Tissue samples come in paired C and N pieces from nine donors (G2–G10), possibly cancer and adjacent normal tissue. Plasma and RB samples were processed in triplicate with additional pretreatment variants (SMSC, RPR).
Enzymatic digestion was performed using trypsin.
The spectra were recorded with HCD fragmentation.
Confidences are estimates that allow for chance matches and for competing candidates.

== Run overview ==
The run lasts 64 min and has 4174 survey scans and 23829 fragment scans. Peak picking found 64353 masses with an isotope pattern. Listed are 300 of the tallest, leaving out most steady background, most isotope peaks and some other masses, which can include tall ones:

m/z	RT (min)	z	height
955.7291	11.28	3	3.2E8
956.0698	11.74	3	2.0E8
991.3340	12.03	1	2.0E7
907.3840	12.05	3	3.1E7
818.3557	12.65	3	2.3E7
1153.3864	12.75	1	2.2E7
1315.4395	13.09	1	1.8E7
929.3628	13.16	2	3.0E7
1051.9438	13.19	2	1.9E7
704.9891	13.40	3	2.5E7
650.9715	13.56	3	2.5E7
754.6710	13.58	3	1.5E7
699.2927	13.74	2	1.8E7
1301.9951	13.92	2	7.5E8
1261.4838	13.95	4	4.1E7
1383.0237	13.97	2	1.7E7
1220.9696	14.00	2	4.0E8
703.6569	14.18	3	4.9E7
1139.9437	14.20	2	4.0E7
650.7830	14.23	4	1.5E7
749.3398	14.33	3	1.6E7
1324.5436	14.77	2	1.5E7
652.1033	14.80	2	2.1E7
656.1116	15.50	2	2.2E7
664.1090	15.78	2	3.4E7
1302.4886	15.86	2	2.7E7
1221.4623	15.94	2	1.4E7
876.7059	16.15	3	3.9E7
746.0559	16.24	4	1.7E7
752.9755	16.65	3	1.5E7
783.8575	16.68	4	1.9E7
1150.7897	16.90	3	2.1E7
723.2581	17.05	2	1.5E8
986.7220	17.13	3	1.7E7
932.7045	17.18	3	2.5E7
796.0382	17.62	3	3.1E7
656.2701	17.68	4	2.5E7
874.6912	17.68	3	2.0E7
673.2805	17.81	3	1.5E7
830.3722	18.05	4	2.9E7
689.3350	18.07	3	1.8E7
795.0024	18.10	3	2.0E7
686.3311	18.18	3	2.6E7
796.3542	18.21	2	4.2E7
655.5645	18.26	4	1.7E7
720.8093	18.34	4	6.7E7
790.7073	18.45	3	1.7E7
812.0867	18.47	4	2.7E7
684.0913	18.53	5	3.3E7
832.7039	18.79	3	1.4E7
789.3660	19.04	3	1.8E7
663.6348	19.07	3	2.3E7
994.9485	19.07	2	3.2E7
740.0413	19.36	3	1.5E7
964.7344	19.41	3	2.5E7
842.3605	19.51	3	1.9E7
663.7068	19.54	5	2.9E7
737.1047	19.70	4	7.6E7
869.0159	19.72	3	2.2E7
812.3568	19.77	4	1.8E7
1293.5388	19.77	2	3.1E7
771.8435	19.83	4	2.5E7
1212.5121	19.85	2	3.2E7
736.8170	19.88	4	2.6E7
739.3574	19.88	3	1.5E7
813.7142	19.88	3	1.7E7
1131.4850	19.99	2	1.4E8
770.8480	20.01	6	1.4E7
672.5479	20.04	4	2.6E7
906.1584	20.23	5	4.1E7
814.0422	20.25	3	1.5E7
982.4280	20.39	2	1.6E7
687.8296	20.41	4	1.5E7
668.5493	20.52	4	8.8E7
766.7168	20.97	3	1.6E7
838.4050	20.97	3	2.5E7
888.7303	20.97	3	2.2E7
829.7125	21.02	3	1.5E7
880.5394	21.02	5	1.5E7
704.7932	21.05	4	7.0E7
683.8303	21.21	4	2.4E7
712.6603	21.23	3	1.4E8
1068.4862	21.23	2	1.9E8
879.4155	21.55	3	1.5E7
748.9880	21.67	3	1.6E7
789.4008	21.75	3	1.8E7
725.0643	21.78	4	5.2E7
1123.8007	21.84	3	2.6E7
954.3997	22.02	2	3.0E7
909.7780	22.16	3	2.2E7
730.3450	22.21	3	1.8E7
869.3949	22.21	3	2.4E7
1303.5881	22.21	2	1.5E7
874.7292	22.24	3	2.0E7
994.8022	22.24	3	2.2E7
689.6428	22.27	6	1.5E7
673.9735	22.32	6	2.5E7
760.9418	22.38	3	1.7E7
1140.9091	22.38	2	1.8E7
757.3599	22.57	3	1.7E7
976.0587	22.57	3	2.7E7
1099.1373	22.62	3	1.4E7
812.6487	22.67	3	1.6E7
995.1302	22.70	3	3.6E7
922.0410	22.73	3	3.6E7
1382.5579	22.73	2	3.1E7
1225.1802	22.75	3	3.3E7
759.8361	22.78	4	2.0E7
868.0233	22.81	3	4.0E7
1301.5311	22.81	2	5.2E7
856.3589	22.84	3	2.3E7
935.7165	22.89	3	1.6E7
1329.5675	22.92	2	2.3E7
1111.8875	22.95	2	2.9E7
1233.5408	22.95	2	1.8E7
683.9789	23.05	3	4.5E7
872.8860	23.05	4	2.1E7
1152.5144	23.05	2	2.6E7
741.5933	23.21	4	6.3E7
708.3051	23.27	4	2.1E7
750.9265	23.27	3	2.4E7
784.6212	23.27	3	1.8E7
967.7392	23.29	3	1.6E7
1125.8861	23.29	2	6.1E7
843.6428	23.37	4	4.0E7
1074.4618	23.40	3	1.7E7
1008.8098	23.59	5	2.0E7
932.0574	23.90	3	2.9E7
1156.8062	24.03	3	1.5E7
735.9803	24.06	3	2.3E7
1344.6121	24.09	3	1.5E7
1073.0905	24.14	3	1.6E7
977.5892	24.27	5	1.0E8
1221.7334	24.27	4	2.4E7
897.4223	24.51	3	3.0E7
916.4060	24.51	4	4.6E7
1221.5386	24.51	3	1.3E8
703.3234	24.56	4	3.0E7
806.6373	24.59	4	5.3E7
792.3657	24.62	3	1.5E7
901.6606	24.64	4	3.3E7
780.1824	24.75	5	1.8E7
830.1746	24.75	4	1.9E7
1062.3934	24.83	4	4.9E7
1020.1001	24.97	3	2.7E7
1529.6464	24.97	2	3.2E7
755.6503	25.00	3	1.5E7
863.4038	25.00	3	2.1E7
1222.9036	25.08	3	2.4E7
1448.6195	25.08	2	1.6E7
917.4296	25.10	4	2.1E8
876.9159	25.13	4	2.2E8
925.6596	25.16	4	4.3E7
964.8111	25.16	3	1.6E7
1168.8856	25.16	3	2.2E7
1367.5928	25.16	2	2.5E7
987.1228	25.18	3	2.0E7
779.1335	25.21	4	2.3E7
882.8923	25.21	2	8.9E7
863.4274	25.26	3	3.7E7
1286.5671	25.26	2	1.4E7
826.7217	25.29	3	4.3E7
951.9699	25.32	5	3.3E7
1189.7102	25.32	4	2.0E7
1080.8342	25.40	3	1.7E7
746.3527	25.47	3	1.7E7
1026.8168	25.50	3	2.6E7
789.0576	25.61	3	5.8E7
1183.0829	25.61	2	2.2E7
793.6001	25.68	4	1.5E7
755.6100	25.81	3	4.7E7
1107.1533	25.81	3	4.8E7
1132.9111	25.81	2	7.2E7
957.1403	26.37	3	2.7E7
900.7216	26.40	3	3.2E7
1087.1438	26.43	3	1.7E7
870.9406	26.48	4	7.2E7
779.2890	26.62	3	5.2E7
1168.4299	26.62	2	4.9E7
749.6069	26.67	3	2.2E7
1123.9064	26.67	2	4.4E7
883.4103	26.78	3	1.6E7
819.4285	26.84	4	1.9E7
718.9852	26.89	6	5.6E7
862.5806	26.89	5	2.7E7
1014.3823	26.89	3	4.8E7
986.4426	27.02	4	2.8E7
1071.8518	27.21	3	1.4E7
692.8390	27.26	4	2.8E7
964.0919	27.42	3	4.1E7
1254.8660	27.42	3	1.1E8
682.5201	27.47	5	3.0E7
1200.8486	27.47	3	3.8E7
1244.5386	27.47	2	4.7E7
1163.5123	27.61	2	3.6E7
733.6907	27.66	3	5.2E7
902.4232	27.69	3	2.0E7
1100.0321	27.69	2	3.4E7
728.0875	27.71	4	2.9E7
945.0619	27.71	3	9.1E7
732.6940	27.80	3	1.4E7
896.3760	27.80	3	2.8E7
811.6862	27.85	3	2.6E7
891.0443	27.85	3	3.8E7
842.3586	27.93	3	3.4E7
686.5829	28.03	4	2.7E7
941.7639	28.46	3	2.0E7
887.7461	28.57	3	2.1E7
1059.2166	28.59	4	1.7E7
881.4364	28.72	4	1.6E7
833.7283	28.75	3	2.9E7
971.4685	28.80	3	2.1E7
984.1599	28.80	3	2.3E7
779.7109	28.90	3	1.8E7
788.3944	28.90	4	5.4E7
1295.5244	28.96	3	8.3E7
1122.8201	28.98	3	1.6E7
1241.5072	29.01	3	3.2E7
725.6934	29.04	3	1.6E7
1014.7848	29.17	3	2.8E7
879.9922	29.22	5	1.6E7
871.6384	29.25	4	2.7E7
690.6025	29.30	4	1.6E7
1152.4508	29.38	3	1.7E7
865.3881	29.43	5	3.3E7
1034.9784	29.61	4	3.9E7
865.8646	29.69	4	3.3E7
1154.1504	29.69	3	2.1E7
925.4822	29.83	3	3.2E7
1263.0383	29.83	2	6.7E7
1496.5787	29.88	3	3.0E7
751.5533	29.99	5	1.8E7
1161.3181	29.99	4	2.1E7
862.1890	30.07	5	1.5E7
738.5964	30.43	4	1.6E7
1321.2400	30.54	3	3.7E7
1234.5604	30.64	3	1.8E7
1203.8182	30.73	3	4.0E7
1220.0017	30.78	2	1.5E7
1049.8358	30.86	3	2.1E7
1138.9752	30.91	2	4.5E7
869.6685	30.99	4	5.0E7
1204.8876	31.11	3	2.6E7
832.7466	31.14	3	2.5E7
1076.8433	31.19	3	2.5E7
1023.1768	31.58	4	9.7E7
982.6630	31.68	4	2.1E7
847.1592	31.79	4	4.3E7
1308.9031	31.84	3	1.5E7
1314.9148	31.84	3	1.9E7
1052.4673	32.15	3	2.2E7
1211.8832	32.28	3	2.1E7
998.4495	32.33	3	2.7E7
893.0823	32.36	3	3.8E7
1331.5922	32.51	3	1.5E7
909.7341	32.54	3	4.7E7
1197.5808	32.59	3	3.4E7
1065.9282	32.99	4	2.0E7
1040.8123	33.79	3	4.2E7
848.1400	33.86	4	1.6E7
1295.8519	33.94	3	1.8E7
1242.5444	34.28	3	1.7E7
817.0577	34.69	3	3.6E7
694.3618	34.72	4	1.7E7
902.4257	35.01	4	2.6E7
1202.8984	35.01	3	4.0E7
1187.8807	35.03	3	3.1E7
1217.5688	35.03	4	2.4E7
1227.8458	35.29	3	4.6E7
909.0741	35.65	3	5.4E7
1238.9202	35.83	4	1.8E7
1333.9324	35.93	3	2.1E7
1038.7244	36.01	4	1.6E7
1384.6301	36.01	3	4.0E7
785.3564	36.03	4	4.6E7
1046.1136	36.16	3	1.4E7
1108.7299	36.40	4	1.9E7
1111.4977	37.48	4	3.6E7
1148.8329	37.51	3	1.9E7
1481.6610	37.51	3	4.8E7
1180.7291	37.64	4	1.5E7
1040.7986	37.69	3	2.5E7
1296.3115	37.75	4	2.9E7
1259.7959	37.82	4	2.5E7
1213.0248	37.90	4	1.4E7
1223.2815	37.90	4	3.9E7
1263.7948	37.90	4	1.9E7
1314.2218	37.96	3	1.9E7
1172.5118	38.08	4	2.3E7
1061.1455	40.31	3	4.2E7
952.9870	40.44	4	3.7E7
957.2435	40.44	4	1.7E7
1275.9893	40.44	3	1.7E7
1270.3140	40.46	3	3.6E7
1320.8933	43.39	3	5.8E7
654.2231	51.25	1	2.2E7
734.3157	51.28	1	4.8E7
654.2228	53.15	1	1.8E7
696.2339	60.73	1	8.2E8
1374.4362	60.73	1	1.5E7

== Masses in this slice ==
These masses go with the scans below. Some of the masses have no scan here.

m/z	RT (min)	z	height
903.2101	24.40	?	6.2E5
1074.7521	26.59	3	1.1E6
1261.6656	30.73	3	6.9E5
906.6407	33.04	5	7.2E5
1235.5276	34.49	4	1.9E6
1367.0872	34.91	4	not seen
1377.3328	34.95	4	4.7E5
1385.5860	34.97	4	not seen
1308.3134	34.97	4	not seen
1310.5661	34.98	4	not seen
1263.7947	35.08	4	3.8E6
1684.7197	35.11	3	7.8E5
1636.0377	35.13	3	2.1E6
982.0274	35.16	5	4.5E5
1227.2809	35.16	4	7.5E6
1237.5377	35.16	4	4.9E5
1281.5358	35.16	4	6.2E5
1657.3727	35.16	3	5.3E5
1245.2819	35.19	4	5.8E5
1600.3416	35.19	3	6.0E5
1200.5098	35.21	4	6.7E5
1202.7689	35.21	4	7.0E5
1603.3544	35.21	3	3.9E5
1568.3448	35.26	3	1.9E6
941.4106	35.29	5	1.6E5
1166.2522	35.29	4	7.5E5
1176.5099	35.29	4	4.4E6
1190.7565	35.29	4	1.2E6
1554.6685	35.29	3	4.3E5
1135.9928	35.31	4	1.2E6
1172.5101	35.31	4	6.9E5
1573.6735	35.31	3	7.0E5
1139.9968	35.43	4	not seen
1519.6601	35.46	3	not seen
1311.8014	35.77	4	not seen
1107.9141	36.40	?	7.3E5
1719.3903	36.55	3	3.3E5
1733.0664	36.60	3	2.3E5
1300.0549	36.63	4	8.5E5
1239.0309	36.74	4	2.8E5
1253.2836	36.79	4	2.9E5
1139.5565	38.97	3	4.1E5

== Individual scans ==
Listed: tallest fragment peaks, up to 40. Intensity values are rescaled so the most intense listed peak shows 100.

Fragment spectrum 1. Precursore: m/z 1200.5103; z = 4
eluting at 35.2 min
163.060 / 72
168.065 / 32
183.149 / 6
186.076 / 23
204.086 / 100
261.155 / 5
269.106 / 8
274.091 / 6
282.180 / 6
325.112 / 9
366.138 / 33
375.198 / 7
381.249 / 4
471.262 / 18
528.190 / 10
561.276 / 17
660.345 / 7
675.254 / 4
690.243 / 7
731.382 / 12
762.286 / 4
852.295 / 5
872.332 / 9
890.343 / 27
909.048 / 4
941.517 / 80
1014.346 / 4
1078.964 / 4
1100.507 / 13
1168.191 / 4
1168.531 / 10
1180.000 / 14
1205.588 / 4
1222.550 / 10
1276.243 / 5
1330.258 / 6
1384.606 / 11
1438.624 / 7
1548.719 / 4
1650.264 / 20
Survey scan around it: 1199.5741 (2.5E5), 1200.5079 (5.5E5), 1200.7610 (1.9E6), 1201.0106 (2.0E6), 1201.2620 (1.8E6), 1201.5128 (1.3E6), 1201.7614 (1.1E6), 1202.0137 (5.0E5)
Identified fragments:
168.065: HexNAc-2H2O oxonium
186.076: HexNAc-H2O oxonium
204.086: HexNAc oxonium
261.155: y3+
269.106: b2+
282.180: internal-PIA
366.138: HexHexNAc oxonium
375.198: y4+
381.249: internal-VPIA
471.262: y9++
528.190: Hex2HexNAc oxonium
561.276: y5+
660.345: y6+
675.254: b5+
731.382: y7+
762.286: b6+
872.332: b7-H2O+
890.343: b7+
941.517: y9+
1100.507: Y1+++
1168.191: Y2+++
1168.531: Y2+++ M+1
1276.243: Y4+++
1330.258: Y5+++
1548.719: Y0++
1650.264: Y1++
First choice: MHYDQSQPPYYNVTAM(+15.99)NVPIAVWNGGK, glycosylated (about 1703 Da of glycan, composition uncertain)
Probability correct: 90%

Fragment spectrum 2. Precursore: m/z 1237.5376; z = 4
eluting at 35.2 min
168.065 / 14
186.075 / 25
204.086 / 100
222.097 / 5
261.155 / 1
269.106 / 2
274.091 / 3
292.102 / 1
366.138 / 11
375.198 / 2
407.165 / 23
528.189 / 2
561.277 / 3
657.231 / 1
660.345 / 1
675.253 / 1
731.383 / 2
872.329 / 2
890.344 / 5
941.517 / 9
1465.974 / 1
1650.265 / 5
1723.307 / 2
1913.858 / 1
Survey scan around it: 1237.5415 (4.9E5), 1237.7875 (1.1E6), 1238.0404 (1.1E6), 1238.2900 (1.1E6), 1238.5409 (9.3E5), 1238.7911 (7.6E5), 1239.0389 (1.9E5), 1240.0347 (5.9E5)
Identified fragments:
168.065: HexNAc-2H2O oxonium
186.075: HexNAc-H2O oxonium
204.086: HexNAc oxonium
261.155: y3+
269.106: b2+
366.138: HexHexNAc oxonium
375.198: y4+
528.189: Hex2HexNAc oxonium
561.277: y5+
660.345: y6+
675.253: b5+
731.383: y7+
872.329: b7-H2O+
890.344: b7+
941.517: y9+
1650.265: Y1++
1913.858: Y4++
First choice: MHYDQSQPPYYNVTAM(+15.99)NVPIAVWNGGK with an N-glycan of about 1851 Da, composition not settled
Probability correct: 90%

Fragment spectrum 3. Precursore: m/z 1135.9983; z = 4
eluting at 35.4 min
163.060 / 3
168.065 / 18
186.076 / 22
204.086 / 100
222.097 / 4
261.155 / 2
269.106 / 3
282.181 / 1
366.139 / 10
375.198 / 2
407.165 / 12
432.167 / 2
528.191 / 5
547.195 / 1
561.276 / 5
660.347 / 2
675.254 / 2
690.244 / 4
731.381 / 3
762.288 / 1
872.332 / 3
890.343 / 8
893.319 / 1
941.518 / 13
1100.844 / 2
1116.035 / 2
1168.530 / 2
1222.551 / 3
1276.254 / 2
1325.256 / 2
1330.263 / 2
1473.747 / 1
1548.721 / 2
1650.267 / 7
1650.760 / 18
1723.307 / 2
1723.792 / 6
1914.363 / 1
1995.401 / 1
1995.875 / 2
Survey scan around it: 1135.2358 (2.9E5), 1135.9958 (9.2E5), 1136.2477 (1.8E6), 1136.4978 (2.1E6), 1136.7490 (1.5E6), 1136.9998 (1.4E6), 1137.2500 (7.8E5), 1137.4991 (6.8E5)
Identified fragments:
168.065: HexNAc-2H2O oxonium
186.076: HexNAc-H2O oxonium
204.086: HexNAc oxonium
261.155: y3+
269.106: b2+
282.181: internal-PIA
366.139: HexHexNAc oxonium
375.198: y4+
432.167: b3+
528.191: Hex2HexNAc oxonium
547.195: b4+
561.276: y5+
660.347: y6+
675.254: b5+
731.381: y7+
762.288: b6+
872.332: b7-H2O+
890.343: b7+
941.518: y9+
1330.263: Y5+++
1473.747: y14+
1548.721: Y0++
1650.267: Y1++
1650.760: Y1++ M+1
First choice: MHYDQSQPPYYN(+1444.53)VTAM(+15.99)NVPIAVWNGGK
Probability correct: 90%

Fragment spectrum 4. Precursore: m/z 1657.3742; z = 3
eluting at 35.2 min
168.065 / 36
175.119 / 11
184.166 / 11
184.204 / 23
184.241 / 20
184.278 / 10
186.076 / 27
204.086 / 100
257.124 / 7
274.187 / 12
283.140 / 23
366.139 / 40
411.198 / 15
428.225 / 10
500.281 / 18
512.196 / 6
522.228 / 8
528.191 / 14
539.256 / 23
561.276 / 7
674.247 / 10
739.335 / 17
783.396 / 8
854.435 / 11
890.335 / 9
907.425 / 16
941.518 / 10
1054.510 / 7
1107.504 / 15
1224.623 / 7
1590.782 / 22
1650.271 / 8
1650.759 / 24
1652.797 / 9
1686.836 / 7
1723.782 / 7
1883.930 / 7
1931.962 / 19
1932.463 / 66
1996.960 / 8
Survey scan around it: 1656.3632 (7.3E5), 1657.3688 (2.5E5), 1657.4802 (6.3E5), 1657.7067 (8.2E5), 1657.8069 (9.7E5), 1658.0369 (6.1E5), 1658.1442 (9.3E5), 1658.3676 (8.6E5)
Identified fragments: no ion series assigned
First choice: no reliable match

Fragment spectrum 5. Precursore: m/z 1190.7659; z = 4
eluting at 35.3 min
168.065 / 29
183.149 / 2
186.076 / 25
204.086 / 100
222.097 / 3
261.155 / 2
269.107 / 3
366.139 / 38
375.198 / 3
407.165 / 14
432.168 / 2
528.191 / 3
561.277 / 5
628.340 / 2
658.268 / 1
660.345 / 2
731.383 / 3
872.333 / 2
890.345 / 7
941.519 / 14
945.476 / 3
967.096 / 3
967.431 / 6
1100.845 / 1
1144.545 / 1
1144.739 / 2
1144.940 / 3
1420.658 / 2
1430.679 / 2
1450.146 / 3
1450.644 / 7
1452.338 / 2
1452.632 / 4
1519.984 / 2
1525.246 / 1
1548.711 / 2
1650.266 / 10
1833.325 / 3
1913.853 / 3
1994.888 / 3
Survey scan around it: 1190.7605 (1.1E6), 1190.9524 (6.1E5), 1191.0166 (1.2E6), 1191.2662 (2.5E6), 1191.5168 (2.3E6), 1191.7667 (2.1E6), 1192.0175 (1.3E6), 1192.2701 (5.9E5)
Identified fragments:
168.065: HexNAc-2H2O oxonium
186.076: HexNAc-H2O oxonium
204.086: HexNAc oxonium
261.155: y3+
269.107: b2+
366.139: HexHexNAc oxonium
375.198: y4+
432.168: b3+
528.191: Hex2HexNAc oxonium
561.277: y5+
660.345: y6+
731.383: y7+
872.333: b7-H2O+
890.345: b7+
941.519: y9+
1548.711: Y0++
1650.266: Y1++
1913.853: Y4++
1994.888: Y5++
First choice: MHYDQSQPPYYN(+1663.61)VTAM(+15.99)NVPIAVWNGGK
Probability correct: 90%

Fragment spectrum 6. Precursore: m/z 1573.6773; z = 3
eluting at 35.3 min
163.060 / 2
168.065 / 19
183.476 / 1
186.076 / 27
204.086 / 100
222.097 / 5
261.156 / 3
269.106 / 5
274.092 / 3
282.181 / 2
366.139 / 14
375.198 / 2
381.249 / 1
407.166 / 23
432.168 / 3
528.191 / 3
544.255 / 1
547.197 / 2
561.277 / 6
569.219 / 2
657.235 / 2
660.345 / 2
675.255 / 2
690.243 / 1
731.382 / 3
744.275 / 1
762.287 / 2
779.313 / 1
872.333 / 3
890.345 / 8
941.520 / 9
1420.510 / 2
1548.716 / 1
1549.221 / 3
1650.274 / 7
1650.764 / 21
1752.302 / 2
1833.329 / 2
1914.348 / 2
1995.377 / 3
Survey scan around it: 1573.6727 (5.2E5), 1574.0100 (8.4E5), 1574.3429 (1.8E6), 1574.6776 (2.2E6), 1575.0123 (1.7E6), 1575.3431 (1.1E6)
Identified fragments: no ion series assigned
First choice: none found

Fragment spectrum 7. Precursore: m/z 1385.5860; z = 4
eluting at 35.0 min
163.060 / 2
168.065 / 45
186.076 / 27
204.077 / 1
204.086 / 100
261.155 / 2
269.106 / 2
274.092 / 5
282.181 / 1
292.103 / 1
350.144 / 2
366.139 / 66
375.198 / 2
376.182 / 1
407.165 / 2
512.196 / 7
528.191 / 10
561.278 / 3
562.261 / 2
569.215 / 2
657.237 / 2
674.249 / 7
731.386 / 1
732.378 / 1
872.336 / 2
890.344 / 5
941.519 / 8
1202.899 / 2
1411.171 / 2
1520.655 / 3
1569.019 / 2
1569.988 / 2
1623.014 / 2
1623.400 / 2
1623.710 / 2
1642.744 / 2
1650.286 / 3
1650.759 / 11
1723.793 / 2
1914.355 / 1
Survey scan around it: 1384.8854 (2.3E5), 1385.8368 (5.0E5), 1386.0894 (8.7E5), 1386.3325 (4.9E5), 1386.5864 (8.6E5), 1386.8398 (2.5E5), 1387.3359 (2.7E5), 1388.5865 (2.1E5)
Identified fragments: no ion series assigned
First choice: not identified

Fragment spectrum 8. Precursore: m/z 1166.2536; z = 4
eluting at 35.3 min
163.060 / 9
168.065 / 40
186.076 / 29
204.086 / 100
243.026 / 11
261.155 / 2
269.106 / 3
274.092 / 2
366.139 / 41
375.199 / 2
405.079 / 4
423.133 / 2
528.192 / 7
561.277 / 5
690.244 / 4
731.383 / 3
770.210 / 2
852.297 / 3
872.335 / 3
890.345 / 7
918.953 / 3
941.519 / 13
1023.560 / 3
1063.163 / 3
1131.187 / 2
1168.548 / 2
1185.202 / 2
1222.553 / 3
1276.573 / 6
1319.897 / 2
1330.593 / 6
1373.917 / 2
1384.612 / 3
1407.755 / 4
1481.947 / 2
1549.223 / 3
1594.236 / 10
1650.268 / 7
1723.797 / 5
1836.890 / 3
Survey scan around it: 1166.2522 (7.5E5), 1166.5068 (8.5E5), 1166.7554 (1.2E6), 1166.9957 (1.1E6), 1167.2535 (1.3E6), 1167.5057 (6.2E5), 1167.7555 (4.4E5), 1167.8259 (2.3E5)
Identified fragments: no ion series assigned
First choice: not identified

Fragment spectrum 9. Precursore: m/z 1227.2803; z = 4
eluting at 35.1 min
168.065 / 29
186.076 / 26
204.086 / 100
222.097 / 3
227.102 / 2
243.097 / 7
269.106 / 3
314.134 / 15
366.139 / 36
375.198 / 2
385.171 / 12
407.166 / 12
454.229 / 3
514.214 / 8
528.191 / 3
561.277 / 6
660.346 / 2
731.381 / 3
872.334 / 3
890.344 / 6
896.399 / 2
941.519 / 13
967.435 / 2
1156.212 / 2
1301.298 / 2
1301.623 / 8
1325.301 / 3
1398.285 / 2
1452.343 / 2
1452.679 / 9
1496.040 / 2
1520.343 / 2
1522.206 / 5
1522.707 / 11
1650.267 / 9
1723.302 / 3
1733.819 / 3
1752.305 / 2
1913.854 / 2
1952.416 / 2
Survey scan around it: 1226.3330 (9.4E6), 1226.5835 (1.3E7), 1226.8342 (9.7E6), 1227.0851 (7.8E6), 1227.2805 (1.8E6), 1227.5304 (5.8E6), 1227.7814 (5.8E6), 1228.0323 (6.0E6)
Identified fragments:
168.065: HexNAc-2H2O oxonium
186.076: HexNAc-H2O oxonium
204.086: HexNAc oxonium
269.106: b2+
366.139: HexHexNAc oxonium
375.198: y4+
528.191: Hex2HexNAc oxonium
561.277: y5+
660.346: y6+
731.381: y7+
872.334: b7-H2O+
890.344: b7+
941.519: y9+
1650.267: Y1++
1723.302: Y1+Fuc++
1913.854: Y4++
First choice: MHYDQSQPPYYN(+1809.67)VTAM(+15.99)NVPIAVWNGGK
Probability correct: 90%

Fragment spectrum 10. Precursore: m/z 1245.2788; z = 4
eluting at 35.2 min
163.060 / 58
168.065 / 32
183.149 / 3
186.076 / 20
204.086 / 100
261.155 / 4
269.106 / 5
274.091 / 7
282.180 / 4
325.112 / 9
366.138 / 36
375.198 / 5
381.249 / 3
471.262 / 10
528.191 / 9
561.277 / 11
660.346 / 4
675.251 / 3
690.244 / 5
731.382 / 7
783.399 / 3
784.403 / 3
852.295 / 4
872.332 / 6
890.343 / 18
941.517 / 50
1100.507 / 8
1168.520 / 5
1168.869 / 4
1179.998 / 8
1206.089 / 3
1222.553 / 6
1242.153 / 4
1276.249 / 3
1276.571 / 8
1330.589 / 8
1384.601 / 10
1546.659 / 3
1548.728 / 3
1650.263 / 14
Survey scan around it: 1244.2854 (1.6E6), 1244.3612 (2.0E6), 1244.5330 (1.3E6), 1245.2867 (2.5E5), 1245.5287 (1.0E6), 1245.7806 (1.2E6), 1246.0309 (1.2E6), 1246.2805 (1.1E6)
Identified fragments:
168.065: HexNAc-2H2O oxonium
186.076: HexNAc-H2O oxonium
204.086: HexNAc oxonium
261.155: y3+
269.106: b2+
274.091: NeuAc-H2O oxonium
282.180: internal-PIA
366.138: HexHexNAc oxonium
375.198: y4+
381.249: internal-VPIA
471.262: y9++
528.191: Hex2HexNAc oxonium
561.277: y5+
660.346: y6+
675.251: b5+
731.382: y7+
872.332: b7-H2O+
890.343: b7+
941.517: y9+
1100.507: Y1+++
1548.728: Y0++
1650.263: Y1++
First choice: MHYDQSQPPYYNVTAM(+15.99)NVPIAVWNGGK with an N-glycan of about 1882 Da, composition not settled
Probability correct: 90%

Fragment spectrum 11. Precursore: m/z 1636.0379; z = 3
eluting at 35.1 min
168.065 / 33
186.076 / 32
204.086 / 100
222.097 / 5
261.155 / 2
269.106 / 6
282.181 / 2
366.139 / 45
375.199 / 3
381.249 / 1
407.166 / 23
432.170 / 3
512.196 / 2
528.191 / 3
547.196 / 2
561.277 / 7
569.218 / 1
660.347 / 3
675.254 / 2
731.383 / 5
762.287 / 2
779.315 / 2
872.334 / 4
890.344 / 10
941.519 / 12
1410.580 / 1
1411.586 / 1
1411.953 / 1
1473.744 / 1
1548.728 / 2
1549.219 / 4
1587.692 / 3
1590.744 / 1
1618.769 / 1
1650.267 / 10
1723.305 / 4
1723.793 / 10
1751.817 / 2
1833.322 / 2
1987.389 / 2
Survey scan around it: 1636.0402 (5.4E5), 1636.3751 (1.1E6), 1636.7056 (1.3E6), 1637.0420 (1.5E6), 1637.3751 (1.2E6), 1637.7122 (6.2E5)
Identified fragments:
168.065: HexNAc-2H2O oxonium
186.076: HexNAc-H2O oxonium
204.086: HexNAc oxonium
261.155: y3+
269.106: b2+
282.181: internal-PIA
366.139: HexHexNAc oxonium
375.199: y4+
381.249: internal-VPIA
432.170: b3+
512.196: HexHexNAcFuc oxonium
528.191: Hex2HexNAc oxonium
547.196: b4+
561.277: y5+
660.347: y6+
675.254: b5+
731.383: y7+
762.287: b6+
872.334: b7-H2O+
890.344: b7+
941.519: y9+
1410.580: b11+
1411.586: b11+ M+1
1473.744: y14+
1548.728: Y0++
1549.219: Y0++ M+1
1650.267: Y1++
First choice: MHYDQSQPPYYN(+1809.67)VTAM(+15.99)NVPIAVWNGGK
Probability correct: 90%

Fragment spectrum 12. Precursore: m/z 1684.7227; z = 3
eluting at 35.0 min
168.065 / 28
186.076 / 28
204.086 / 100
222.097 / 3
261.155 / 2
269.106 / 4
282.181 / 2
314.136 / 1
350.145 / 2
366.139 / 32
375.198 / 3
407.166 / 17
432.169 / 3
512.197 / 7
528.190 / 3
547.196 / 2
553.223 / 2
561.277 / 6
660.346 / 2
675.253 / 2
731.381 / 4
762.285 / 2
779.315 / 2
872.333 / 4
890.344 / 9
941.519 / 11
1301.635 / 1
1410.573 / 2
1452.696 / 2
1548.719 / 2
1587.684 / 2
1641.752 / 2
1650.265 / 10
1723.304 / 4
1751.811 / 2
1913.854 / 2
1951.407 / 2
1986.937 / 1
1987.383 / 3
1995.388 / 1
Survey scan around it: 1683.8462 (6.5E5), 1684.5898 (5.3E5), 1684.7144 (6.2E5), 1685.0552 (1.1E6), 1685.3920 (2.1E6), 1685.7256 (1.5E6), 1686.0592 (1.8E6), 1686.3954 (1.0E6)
Identified fragments:
168.065: HexNAc-2H2O oxonium
186.076: HexNAc-H2O oxonium
204.086: HexNAc oxonium
261.155: y3+
269.106: b2+
282.181: internal-PIA
366.139: HexHexNAc oxonium
375.198: y4+
432.169: b3+
512.197: HexHexNAcFuc oxonium
528.190: Hex2HexNAc oxonium
547.196: b4+
561.277: y5+
660.346: y6+
675.253: b5+
731.381: y7+
762.285: b6+
872.333: b7-H2O+
890.344: b7+
941.519: y9+
1410.573: b11+
1548.719: Y0++
1650.265: Y1++
1751.811: Y2++
1913.854: Y4++
First choice: MHYDQSQPPYYNVTAM(+15.99)NVPIAVWNGGK, glycosylated (about 1956 Da of glycan, composition uncertain)
Probability correct: 90%

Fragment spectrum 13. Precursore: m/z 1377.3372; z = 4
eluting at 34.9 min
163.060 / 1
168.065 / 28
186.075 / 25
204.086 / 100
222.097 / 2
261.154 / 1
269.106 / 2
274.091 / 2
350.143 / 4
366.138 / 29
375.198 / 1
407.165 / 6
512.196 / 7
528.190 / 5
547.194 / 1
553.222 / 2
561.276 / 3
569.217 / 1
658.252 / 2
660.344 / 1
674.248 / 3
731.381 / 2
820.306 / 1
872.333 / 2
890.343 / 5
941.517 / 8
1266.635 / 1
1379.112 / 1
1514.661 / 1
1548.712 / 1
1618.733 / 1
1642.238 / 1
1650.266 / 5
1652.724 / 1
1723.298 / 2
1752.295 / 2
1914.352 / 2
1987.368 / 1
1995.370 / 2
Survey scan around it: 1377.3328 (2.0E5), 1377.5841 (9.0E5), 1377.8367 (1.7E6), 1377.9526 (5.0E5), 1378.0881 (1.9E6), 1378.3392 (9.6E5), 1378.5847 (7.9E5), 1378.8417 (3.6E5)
Identified fragments:
168.065: HexNAc-2H2O oxonium
186.075: HexNAc-H2O oxonium
204.086: HexNAc oxonium
261.154: y3+
269.106: b2+
274.091: NeuAc-H2O oxonium
366.138: HexHexNAc oxonium
375.198: y4+
512.196: HexHexNAcFuc oxonium
528.190: Hex2HexNAc oxonium
547.194: b4+
561.276: y5+
660.344: y6+
731.381: y7+
872.333: b7-H2O+
890.343: b7+
941.517: y9+
1548.712: Y0++
1650.266: Y1++
1723.298: Y1+Fuc++
First choice: MHYDQSQPPYYNVTAM(+15.99)NVPIAVWNGGK plus an N-glycan near 2409 Da; its composition is open, taking the precursor as the M+1 isotope peak
Probability correct: 90%

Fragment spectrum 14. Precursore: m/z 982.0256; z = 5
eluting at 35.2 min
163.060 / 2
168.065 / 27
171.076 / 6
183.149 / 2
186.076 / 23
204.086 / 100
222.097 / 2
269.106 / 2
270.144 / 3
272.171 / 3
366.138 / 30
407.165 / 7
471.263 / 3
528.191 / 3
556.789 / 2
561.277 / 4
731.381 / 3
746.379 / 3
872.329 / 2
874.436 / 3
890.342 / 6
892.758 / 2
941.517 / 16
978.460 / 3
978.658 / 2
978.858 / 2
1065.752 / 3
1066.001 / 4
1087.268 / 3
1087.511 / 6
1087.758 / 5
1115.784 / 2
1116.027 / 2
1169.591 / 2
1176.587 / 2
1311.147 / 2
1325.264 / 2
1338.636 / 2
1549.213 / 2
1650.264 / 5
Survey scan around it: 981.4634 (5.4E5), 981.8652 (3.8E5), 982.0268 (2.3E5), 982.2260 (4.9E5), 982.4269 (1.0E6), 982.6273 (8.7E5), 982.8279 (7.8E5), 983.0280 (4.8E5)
Identified fragments: no ion series assigned
First choice: no peptide assigned

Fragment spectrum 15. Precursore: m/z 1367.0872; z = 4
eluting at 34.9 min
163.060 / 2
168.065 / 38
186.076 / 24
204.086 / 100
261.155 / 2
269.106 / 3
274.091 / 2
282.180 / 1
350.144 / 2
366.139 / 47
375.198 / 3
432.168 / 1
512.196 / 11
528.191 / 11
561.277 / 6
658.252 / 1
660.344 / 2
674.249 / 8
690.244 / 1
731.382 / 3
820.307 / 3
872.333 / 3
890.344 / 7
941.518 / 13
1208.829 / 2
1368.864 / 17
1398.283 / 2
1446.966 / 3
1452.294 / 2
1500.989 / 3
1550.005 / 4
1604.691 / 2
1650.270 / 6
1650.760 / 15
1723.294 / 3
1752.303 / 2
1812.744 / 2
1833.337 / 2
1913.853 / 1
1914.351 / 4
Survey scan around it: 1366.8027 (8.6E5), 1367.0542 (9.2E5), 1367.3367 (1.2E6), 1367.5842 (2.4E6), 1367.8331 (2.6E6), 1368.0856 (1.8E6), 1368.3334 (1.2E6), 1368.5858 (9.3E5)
Identified fragments:
168.065: HexNAc-2H2O oxonium
186.076: HexNAc-H2O oxonium
204.086: HexNAc oxonium
261.155: y3+
269.106: b2+
274.091: NeuAc-H2O oxonium
282.180: internal-PIA
366.139: HexHexNAc oxonium
375.198: y4+
432.168: b3+
512.196: HexHexNAcFuc oxonium
528.191: Hex2HexNAc oxonium
561.277: y5+
660.344: y6+
731.382: y7+
872.333: b7-H2O+
890.344: b7+
941.518: y9+
1650.270: Y1++
1650.760: Y1++ M+1
1723.294: Y1+Fuc++
1913.853: Y4++
1914.351: Y4++ M+1
First choice: MHYDQSQPPYYNVTAM(+15.99)NVPIAVWNGGK, glycosylated (about 2368 Da of glycan, composition uncertain), taking the precursor as the M+1 isotope peak
Probability correct: 90%

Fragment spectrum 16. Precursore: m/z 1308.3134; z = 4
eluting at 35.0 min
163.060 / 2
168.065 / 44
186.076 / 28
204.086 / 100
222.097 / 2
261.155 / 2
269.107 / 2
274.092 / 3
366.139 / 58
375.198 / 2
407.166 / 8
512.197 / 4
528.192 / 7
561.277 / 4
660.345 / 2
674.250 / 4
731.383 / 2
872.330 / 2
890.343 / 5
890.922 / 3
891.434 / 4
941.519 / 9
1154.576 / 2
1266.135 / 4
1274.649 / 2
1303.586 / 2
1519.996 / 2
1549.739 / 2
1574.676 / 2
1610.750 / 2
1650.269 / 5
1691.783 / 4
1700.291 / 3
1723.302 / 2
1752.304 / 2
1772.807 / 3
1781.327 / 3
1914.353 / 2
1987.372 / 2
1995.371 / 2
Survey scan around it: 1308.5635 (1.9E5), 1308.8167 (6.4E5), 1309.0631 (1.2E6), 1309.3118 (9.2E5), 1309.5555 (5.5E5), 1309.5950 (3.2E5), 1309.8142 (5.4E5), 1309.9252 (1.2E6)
Identified fragments: no ion series assigned
First choice: no confident match

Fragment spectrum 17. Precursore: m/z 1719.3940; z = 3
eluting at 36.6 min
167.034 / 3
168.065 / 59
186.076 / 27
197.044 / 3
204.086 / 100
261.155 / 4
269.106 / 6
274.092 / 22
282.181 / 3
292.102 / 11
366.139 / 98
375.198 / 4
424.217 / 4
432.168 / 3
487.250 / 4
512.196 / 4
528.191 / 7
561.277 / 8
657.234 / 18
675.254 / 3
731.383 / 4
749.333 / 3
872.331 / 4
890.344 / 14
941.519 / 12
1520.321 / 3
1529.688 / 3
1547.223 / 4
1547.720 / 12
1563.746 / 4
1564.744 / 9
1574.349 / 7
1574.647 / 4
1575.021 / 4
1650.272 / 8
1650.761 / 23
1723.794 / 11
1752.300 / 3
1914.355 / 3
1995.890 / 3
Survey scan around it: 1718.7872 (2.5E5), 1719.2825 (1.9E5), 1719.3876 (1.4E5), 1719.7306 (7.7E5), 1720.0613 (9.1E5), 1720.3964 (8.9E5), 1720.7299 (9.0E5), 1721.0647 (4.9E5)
Identified fragments: no ion series assigned
First choice: unknown

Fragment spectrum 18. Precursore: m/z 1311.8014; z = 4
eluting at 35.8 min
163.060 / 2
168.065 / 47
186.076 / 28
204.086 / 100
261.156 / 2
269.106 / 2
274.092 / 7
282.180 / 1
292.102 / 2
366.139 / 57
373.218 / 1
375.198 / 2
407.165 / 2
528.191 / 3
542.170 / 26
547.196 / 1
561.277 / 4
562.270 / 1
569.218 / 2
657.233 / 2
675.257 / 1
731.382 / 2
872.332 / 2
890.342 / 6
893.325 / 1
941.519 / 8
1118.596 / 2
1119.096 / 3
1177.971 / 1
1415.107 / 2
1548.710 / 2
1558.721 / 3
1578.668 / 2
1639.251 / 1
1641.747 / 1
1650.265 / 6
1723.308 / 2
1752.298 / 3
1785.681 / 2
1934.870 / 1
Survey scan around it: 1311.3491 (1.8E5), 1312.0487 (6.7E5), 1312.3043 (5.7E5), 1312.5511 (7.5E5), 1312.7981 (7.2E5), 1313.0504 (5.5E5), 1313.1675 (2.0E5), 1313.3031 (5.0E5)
Identified fragments:
168.065: HexNAc-2H2O oxonium
186.076: HexNAc-H2O oxonium
204.086: HexNAc oxonium
261.156: y3+
269.106: b2+
274.092: NeuAc-H2O oxonium
282.180: internal-PIA
292.102: NeuAc oxonium
366.139: HexHexNAc oxonium
375.198: y4+
528.191: Hex2HexNAc oxonium
547.196: b4+
561.277: y5+
657.233: HexHexNAcNeuAc oxonium
675.257: b5+
731.382: y7+
872.332: b7-H2O+
890.342: b7+
941.519: y9+
1548.710: Y0++
1650.265: Y1++
First choice: MHYDQSQPPYYN(+2147.75)VTAM(+15.99)NVPIAVWNGGK
Probability correct: 90%

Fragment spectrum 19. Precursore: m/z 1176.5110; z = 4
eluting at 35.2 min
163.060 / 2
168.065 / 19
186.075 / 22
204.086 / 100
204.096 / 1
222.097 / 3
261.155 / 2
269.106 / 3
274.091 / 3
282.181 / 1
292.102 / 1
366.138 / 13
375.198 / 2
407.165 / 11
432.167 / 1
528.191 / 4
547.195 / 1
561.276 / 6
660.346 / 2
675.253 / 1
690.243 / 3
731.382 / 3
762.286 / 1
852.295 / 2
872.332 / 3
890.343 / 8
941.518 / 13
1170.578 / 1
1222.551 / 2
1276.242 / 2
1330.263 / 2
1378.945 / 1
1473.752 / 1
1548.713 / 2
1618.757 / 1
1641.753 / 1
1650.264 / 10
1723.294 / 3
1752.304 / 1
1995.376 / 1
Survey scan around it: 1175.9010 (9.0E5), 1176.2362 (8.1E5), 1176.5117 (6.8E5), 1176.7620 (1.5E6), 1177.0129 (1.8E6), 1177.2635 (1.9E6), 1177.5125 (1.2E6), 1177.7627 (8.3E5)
Identified fragments:
168.065: HexNAc-2H2O oxonium
186.075: HexNAc-H2O oxonium
204.086: HexNAc oxonium
261.155: y3+
269.106: b2+
282.181: internal-PIA
366.138: HexHexNAc oxonium
375.198: y4+
432.167: b3+
528.191: Hex2HexNAc oxonium
547.195: b4+
561.276: y5+
660.346: y6+
675.253: b5+
731.382: y7+
762.286: b6+
872.332: b7-H2O+
890.343: b7+
941.518: y9+
1276.242: Y4+++
1330.263: Y5+++
1473.752: y14+
1548.713: Y0++
1650.264: Y1++
1723.294: Y1+Fuc++
First choice: MHYDQSQPPYYNVTAM(+15.99)NVPIAVWNGGK, glycosylated (about 1607 Da of glycan, composition uncertain)
Probability correct: 90%

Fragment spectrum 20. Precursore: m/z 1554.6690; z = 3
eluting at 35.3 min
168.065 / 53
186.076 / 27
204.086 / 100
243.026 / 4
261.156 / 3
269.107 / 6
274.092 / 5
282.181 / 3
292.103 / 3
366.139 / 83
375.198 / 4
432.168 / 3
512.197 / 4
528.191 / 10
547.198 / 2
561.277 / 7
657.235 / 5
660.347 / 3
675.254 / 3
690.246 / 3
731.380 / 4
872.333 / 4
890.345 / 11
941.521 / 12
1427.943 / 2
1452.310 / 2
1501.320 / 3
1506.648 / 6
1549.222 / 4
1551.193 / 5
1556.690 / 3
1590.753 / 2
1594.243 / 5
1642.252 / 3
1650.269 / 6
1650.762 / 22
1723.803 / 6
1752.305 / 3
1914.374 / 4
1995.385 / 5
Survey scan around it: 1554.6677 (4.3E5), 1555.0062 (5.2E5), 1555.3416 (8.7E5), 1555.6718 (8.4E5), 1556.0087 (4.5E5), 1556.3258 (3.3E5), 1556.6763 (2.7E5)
Identified fragments: no ion series assigned
First choice: no reliable match

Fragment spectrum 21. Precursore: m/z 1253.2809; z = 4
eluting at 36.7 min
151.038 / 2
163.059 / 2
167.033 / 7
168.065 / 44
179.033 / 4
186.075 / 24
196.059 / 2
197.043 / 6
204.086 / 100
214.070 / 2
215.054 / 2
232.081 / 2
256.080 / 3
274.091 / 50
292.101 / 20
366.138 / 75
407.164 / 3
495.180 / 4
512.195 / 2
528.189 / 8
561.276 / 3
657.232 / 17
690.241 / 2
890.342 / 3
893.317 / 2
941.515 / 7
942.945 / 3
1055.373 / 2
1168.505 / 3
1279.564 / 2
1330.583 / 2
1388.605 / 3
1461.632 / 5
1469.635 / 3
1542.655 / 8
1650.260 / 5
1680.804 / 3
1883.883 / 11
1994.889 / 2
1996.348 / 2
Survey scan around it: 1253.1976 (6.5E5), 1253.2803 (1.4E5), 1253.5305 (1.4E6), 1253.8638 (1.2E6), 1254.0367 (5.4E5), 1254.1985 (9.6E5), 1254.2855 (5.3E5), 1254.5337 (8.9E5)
Identified fragments: no ion series assigned
First choice: none found

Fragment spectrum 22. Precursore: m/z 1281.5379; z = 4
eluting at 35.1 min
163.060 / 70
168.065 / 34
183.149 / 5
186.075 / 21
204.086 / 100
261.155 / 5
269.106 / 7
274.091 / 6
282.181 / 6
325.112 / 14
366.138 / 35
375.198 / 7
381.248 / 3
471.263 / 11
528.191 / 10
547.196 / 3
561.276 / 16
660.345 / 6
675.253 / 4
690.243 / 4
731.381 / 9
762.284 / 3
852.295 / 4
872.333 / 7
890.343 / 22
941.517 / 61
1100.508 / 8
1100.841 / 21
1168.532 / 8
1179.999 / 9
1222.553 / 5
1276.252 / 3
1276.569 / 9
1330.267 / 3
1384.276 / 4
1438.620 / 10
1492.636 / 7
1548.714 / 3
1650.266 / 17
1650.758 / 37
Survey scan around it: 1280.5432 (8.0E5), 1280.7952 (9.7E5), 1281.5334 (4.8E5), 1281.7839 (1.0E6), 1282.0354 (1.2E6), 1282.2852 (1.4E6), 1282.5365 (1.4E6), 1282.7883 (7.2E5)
Identified fragments:
168.065: HexNAc-2H2O oxonium
186.075: HexNAc-H2O oxonium
204.086: HexNAc oxonium
261.155: y3+
269.106: b2+
282.181: internal-PIA
366.138: HexHexNAc oxonium
375.198: y4+
381.248: internal-VPIA
471.263: y9++
528.191: Hex2HexNAc oxonium
547.196: b4+
561.276: y5+
660.345: y6+
675.253: b5+
731.381: y7+
762.284: b6+
872.333: b7-H2O+
890.343: b7+
941.517: y9+
1100.508: Y1+++
1100.841: Y1+++ M+1
1548.714: Y0++
1650.266: Y1++
1650.758: Y1++ M+1
First choice: MHYDQSQPPYYNVTAM(+15.99)NVPIAVWNGGK, glycosylated (about 2027 Da of glycan, composition uncertain)
Probability correct: 90%

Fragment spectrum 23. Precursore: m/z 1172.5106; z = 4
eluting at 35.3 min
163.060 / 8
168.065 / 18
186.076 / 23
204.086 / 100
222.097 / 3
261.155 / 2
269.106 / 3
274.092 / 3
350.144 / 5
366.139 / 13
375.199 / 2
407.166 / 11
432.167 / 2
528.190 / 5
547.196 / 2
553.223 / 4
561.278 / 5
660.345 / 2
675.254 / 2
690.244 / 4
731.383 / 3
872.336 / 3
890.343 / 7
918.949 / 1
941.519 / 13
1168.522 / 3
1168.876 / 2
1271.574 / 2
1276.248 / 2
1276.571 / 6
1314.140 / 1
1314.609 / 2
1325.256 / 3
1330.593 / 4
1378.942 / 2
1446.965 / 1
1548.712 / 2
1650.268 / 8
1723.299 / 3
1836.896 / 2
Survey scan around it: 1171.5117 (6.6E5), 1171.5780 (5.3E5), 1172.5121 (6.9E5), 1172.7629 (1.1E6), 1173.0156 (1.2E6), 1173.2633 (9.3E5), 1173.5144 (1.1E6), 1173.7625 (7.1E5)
Identified fragments:
168.065: HexNAc-2H2O oxonium
186.076: HexNAc-H2O oxonium
204.086: HexNAc oxonium
261.155: y3+
269.106: b2+
366.139: HexHexNAc oxonium
375.199: y4+
432.167: b3+
528.190: Hex2HexNAc oxonium
547.196: b4+
561.278: y5+
660.345: y6+
675.254: b5+
731.383: y7+
872.336: b7-H2O+
890.343: b7+
941.519: y9+
1548.712: Y0++
1650.268: Y1++
1723.299: Y1+Fuc++
First choice: MHYDQSQPPYYNVTAM(+15.99)NVPIAVWNGGK carrying about 1591 Da of N-glycan of unsettled composition
Probability correct: 90%

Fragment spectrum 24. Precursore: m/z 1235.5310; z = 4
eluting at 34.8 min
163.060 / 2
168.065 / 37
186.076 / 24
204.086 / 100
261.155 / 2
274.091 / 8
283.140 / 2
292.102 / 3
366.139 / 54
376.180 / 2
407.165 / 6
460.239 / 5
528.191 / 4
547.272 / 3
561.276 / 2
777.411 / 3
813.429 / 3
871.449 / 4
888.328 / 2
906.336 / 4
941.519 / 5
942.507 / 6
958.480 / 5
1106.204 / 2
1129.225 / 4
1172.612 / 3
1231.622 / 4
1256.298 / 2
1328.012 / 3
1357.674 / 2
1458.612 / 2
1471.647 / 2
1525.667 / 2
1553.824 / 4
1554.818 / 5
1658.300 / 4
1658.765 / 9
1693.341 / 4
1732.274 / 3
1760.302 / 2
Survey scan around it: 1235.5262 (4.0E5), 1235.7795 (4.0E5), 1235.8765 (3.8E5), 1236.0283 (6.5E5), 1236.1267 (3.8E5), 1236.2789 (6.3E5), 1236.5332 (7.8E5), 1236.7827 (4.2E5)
Identified fragments: no ion series assigned
First choice: none found

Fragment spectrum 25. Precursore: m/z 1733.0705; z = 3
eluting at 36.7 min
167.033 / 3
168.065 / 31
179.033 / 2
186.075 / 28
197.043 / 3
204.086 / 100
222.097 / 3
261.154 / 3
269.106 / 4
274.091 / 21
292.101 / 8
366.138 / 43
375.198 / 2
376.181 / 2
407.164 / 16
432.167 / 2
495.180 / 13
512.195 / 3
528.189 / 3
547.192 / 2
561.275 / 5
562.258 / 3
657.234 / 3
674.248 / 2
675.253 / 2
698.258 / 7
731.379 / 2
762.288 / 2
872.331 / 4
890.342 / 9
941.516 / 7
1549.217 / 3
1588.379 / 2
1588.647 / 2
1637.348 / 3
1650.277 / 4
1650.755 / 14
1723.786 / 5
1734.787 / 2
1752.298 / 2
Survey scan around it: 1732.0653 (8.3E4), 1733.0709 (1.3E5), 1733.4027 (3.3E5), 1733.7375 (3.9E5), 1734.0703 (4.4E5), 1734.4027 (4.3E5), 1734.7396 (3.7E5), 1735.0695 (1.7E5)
Identified fragments: no ion series assigned
First choice: unassigned

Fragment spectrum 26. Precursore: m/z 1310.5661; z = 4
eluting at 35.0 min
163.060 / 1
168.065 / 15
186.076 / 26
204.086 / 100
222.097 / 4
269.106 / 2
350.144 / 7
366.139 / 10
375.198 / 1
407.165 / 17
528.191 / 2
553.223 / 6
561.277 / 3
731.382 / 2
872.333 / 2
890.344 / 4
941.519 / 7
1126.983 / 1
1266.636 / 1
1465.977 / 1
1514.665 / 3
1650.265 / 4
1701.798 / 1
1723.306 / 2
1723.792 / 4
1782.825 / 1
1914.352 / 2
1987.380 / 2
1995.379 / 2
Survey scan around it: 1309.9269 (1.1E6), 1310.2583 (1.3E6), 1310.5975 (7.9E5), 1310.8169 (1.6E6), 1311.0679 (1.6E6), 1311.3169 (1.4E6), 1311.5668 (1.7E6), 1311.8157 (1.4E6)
Identified fragments: no ion series assigned
First choice: no peptide assigned

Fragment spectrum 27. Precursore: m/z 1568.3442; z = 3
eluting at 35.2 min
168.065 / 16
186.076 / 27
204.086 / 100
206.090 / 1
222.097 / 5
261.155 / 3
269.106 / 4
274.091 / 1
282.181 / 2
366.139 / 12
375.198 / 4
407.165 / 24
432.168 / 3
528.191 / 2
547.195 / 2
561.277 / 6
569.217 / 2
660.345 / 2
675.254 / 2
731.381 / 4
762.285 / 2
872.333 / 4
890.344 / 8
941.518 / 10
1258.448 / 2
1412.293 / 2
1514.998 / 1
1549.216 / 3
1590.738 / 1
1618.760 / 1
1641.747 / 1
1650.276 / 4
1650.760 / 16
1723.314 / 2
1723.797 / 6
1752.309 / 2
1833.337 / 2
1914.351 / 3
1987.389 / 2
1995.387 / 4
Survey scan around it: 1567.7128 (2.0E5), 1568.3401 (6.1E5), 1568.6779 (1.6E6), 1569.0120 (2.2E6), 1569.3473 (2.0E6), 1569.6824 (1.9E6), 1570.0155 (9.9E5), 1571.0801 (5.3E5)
Identified fragments: no ion series assigned
First choice: unassigned

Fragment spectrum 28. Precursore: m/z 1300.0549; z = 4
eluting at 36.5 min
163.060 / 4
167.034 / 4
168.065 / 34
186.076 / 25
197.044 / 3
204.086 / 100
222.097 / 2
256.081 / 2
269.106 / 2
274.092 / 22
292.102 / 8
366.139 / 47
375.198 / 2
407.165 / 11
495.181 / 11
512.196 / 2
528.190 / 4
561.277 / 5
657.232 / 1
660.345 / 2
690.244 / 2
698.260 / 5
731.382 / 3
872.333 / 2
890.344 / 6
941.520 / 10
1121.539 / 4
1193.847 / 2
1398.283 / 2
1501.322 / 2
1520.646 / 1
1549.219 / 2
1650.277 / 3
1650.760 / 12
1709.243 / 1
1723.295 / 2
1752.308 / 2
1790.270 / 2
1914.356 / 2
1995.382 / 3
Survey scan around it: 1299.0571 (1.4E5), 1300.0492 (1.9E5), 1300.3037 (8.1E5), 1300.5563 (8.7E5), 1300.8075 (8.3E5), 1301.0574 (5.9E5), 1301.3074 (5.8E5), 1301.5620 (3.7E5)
Identified fragments: no ion series assigned
First choice: not identified

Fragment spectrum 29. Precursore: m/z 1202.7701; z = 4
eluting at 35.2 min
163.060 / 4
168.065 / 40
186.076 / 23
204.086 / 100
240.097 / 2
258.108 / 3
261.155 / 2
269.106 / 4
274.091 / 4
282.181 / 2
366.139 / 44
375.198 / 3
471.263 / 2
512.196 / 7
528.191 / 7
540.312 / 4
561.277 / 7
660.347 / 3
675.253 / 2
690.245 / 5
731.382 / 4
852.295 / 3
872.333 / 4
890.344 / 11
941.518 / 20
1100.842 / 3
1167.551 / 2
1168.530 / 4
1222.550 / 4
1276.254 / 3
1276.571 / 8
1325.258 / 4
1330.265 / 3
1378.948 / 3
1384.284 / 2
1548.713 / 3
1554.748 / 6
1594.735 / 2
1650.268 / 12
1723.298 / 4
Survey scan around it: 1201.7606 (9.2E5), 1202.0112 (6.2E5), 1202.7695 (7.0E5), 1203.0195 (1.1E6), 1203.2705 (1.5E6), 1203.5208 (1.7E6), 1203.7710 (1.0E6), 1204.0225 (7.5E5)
Identified fragments:
168.065: HexNAc-2H2O oxonium
186.076: HexNAc-H2O oxonium
204.086: HexNAc oxonium
261.155: y3+
269.106: b2+
282.181: internal-PIA
366.139: HexHexNAc oxonium
375.198: y4+
471.263: y9++
512.196: HexHexNAcFuc oxonium
528.191: Hex2HexNAc oxonium
561.277: y5+
660.347: y6+
675.253: b5+
731.382: y7+
872.333: b7-H2O+
890.344: b7+
941.518: y9+
1548.713: Y0++
1650.268: Y1++
1723.298: Y1+Fuc++
First choice: MHYDQSQPPYYNVTAM(+15.99)NVPIAVWNGGK, glycosylated (about 1712 Da of glycan, composition uncertain)
Probability correct: 90%

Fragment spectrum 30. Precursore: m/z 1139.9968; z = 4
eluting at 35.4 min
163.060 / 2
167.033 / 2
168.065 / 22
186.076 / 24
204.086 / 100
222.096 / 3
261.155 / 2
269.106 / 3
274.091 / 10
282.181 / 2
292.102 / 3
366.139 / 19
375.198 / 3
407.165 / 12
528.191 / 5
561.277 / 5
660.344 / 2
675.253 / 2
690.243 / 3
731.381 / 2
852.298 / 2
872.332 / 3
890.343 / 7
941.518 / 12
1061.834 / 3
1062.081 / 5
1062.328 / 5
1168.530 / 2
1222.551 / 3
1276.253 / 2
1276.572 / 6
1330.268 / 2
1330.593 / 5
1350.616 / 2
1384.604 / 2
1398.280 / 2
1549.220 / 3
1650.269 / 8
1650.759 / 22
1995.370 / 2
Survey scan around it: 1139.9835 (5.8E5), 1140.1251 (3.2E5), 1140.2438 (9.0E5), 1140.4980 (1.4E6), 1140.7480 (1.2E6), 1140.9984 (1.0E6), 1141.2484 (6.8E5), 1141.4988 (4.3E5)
Identified fragments: no ion series assigned
First choice: unidentified

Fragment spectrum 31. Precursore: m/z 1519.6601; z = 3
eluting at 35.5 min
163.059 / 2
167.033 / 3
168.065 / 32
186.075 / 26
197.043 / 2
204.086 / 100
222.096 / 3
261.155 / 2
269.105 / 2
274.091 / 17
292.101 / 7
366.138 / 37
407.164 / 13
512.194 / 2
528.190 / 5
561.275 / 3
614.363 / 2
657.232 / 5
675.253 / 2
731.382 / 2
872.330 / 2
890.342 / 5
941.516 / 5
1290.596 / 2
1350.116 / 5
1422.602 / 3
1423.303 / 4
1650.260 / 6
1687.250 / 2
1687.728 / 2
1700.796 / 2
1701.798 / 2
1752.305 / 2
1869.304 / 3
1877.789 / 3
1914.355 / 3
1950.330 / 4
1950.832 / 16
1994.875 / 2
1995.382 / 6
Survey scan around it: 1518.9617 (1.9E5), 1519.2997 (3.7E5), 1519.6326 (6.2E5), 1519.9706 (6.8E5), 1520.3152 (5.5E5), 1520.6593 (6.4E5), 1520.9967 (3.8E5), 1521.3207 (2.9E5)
Identified fragments:
168.065: HexNAc-2H2O oxonium
186.075: HexNAc-H2O oxonium
204.086: HexNAc oxonium
261.155: y3+
269.105: b2+
366.138: HexHexNAc oxonium
528.190: Hex2HexNAc oxonium
561.275: y5+
675.253: b5+
731.382: y7+
872.330: b7-H2O+
890.342: b7+
941.516: y9+
1650.260: Y1++
1994.875: Y5++
1995.382: Y5++ M+1
First choice: MHYDQSQPPYYNVTAM(+15.99)NVPIAVWNGGK, glycosylated (about 1461 Da of glycan, composition uncertain)
Probability correct: 90%

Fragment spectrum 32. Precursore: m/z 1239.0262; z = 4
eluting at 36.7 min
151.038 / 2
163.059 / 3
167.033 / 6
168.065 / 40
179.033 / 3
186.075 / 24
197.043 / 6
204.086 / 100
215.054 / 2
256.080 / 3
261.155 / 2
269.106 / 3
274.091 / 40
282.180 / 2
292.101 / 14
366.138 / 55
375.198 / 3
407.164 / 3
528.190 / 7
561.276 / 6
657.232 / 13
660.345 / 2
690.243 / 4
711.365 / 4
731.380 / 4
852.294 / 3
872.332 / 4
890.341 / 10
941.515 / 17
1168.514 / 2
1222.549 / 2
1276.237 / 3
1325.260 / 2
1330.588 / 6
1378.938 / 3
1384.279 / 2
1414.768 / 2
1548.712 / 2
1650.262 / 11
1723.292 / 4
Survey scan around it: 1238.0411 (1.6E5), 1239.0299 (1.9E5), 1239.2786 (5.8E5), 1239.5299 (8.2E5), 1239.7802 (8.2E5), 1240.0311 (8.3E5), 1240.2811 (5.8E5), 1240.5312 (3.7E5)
Identified fragments:
168.065: HexNAc-2H2O oxonium
186.075: HexNAc-H2O oxonium
204.086: HexNAc oxonium
261.155: y3+
269.106: b2+
274.091: NeuAc-H2O oxonium
282.180: internal-PIA
292.101: NeuAc oxonium
366.138: HexHexNAc oxonium
375.198: y4+
528.190: Hex2HexNAc oxonium
561.276: y5+
657.232: HexHexNAcNeuAc oxonium
660.345: y6+
731.380: y7+
872.332: b7-H2O+
890.341: b7+
941.515: y9+
1276.237: Y4+++
1548.712: Y0++
1650.262: Y1++
1723.292: Y1+Fuc++
First choice: MHYDQSQPPYYN(+1856.66)VTAM(+15.99)NVPIAVWNGGK
Probability correct: 90%

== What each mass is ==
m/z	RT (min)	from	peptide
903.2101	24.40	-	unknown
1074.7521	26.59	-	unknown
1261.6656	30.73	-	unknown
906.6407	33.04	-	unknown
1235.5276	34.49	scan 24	unknown
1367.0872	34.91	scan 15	MHYDQSQPPYYNVTAM(+15.99)NVPIAVWNGGK carrying about 2368 Da of N-glycan of unsettled composition, taking the precursor as the M+1 isotope peak
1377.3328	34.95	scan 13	MHYDQSQPPYYNVTAM(+15.99)NVPIAVWNGGK carrying about 2409 Da of N-glycan of unsettled composition, taking the precursor as the M+1 isotope peak
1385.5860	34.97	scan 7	unknown
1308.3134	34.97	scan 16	unknown
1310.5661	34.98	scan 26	unknown
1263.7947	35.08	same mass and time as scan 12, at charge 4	MHYDQSQPPYYNVTAM(+15.99)NVPIAVWNGGK carrying about 1956 Da of N-glycan of unsettled composition
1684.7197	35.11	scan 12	MHYDQSQPPYYNVTAM(+15.99)NVPIAVWNGGK, glycosylated (about 1956 Da of glycan, composition uncertain)
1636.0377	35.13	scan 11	MHYDQSQPPYYN(+1809.67)VTAM(+15.99)NVPIAVWNGGK
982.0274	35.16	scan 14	unknown
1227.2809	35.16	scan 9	MHYDQSQPPYYN(+1809.67)VTAM(+15.99)NVPIAVWNGGK
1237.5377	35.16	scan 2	MHYDQSQPPYYNVTAM(+15.99)NVPIAVWNGGK, glycosylated (about 1851 Da of glycan, composition uncertain)
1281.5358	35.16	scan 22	MHYDQSQPPYYNVTAM(+15.99)NVPIAVWNGGK with an N-glycan of about 2027 Da, composition not settled
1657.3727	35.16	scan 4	unknown
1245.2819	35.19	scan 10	MHYDQSQPPYYNVTAM(+15.99)NVPIAVWNGGK with an N-glycan of about 1882 Da, composition not settled
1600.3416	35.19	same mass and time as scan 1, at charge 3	MHYDQSQPPYYNVTAM(+15.99)NVPIAVWNGGK carrying about 1703 Da of N-glycan of unsettled composition
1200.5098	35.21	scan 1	MHYDQSQPPYYNVTAM(+15.99)NVPIAVWNGGK plus an N-glycan near 1703 Da; its composition is open
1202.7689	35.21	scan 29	MHYDQSQPPYYNVTAM(+15.99)NVPIAVWNGGK, glycosylated (about 1712 Da of glycan, composition uncertain)
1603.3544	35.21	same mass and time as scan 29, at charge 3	MHYDQSQPPYYNVTAM(+15.99)NVPIAVWNGGK with an N-glycan of about 1712 Da, composition not settled
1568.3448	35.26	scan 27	unknown
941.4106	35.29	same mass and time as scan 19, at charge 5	MHYDQSQPPYYNVTAM(+15.99)NVPIAVWNGGK plus an N-glycan near 1607 Da; its composition is open
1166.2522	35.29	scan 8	unknown
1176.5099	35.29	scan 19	MHYDQSQPPYYNVTAM(+15.99)NVPIAVWNGGK carrying about 1607 Da of N-glycan of unsettled composition
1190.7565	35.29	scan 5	MHYDQSQPPYYN(+1663.61)VTAM(+15.99)NVPIAVWNGGK
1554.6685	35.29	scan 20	unknown
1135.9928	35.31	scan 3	MHYDQSQPPYYN(+1444.53)VTAM(+15.99)NVPIAVWNGGK
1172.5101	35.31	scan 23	MHYDQSQPPYYNVTAM(+15.99)NVPIAVWNGGK with an N-glycan of about 1591 Da, composition not settled
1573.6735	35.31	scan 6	unknown
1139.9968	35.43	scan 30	unknown
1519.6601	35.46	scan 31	MHYDQSQPPYYNVTAM(+15.99)NVPIAVWNGGK, glycosylated (about 1461 Da of glycan, composition uncertain)
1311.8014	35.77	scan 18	MHYDQSQPPYYN(+2147.75)VTAM(+15.99)NVPIAVWNGGK
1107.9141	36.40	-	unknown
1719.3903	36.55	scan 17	unknown
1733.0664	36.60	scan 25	unknown
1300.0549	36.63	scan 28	unknown
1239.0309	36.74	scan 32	MHYDQSQPPYYN(+1856.66)VTAM(+15.99)NVPIAVWNGGK
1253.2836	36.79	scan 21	unknown
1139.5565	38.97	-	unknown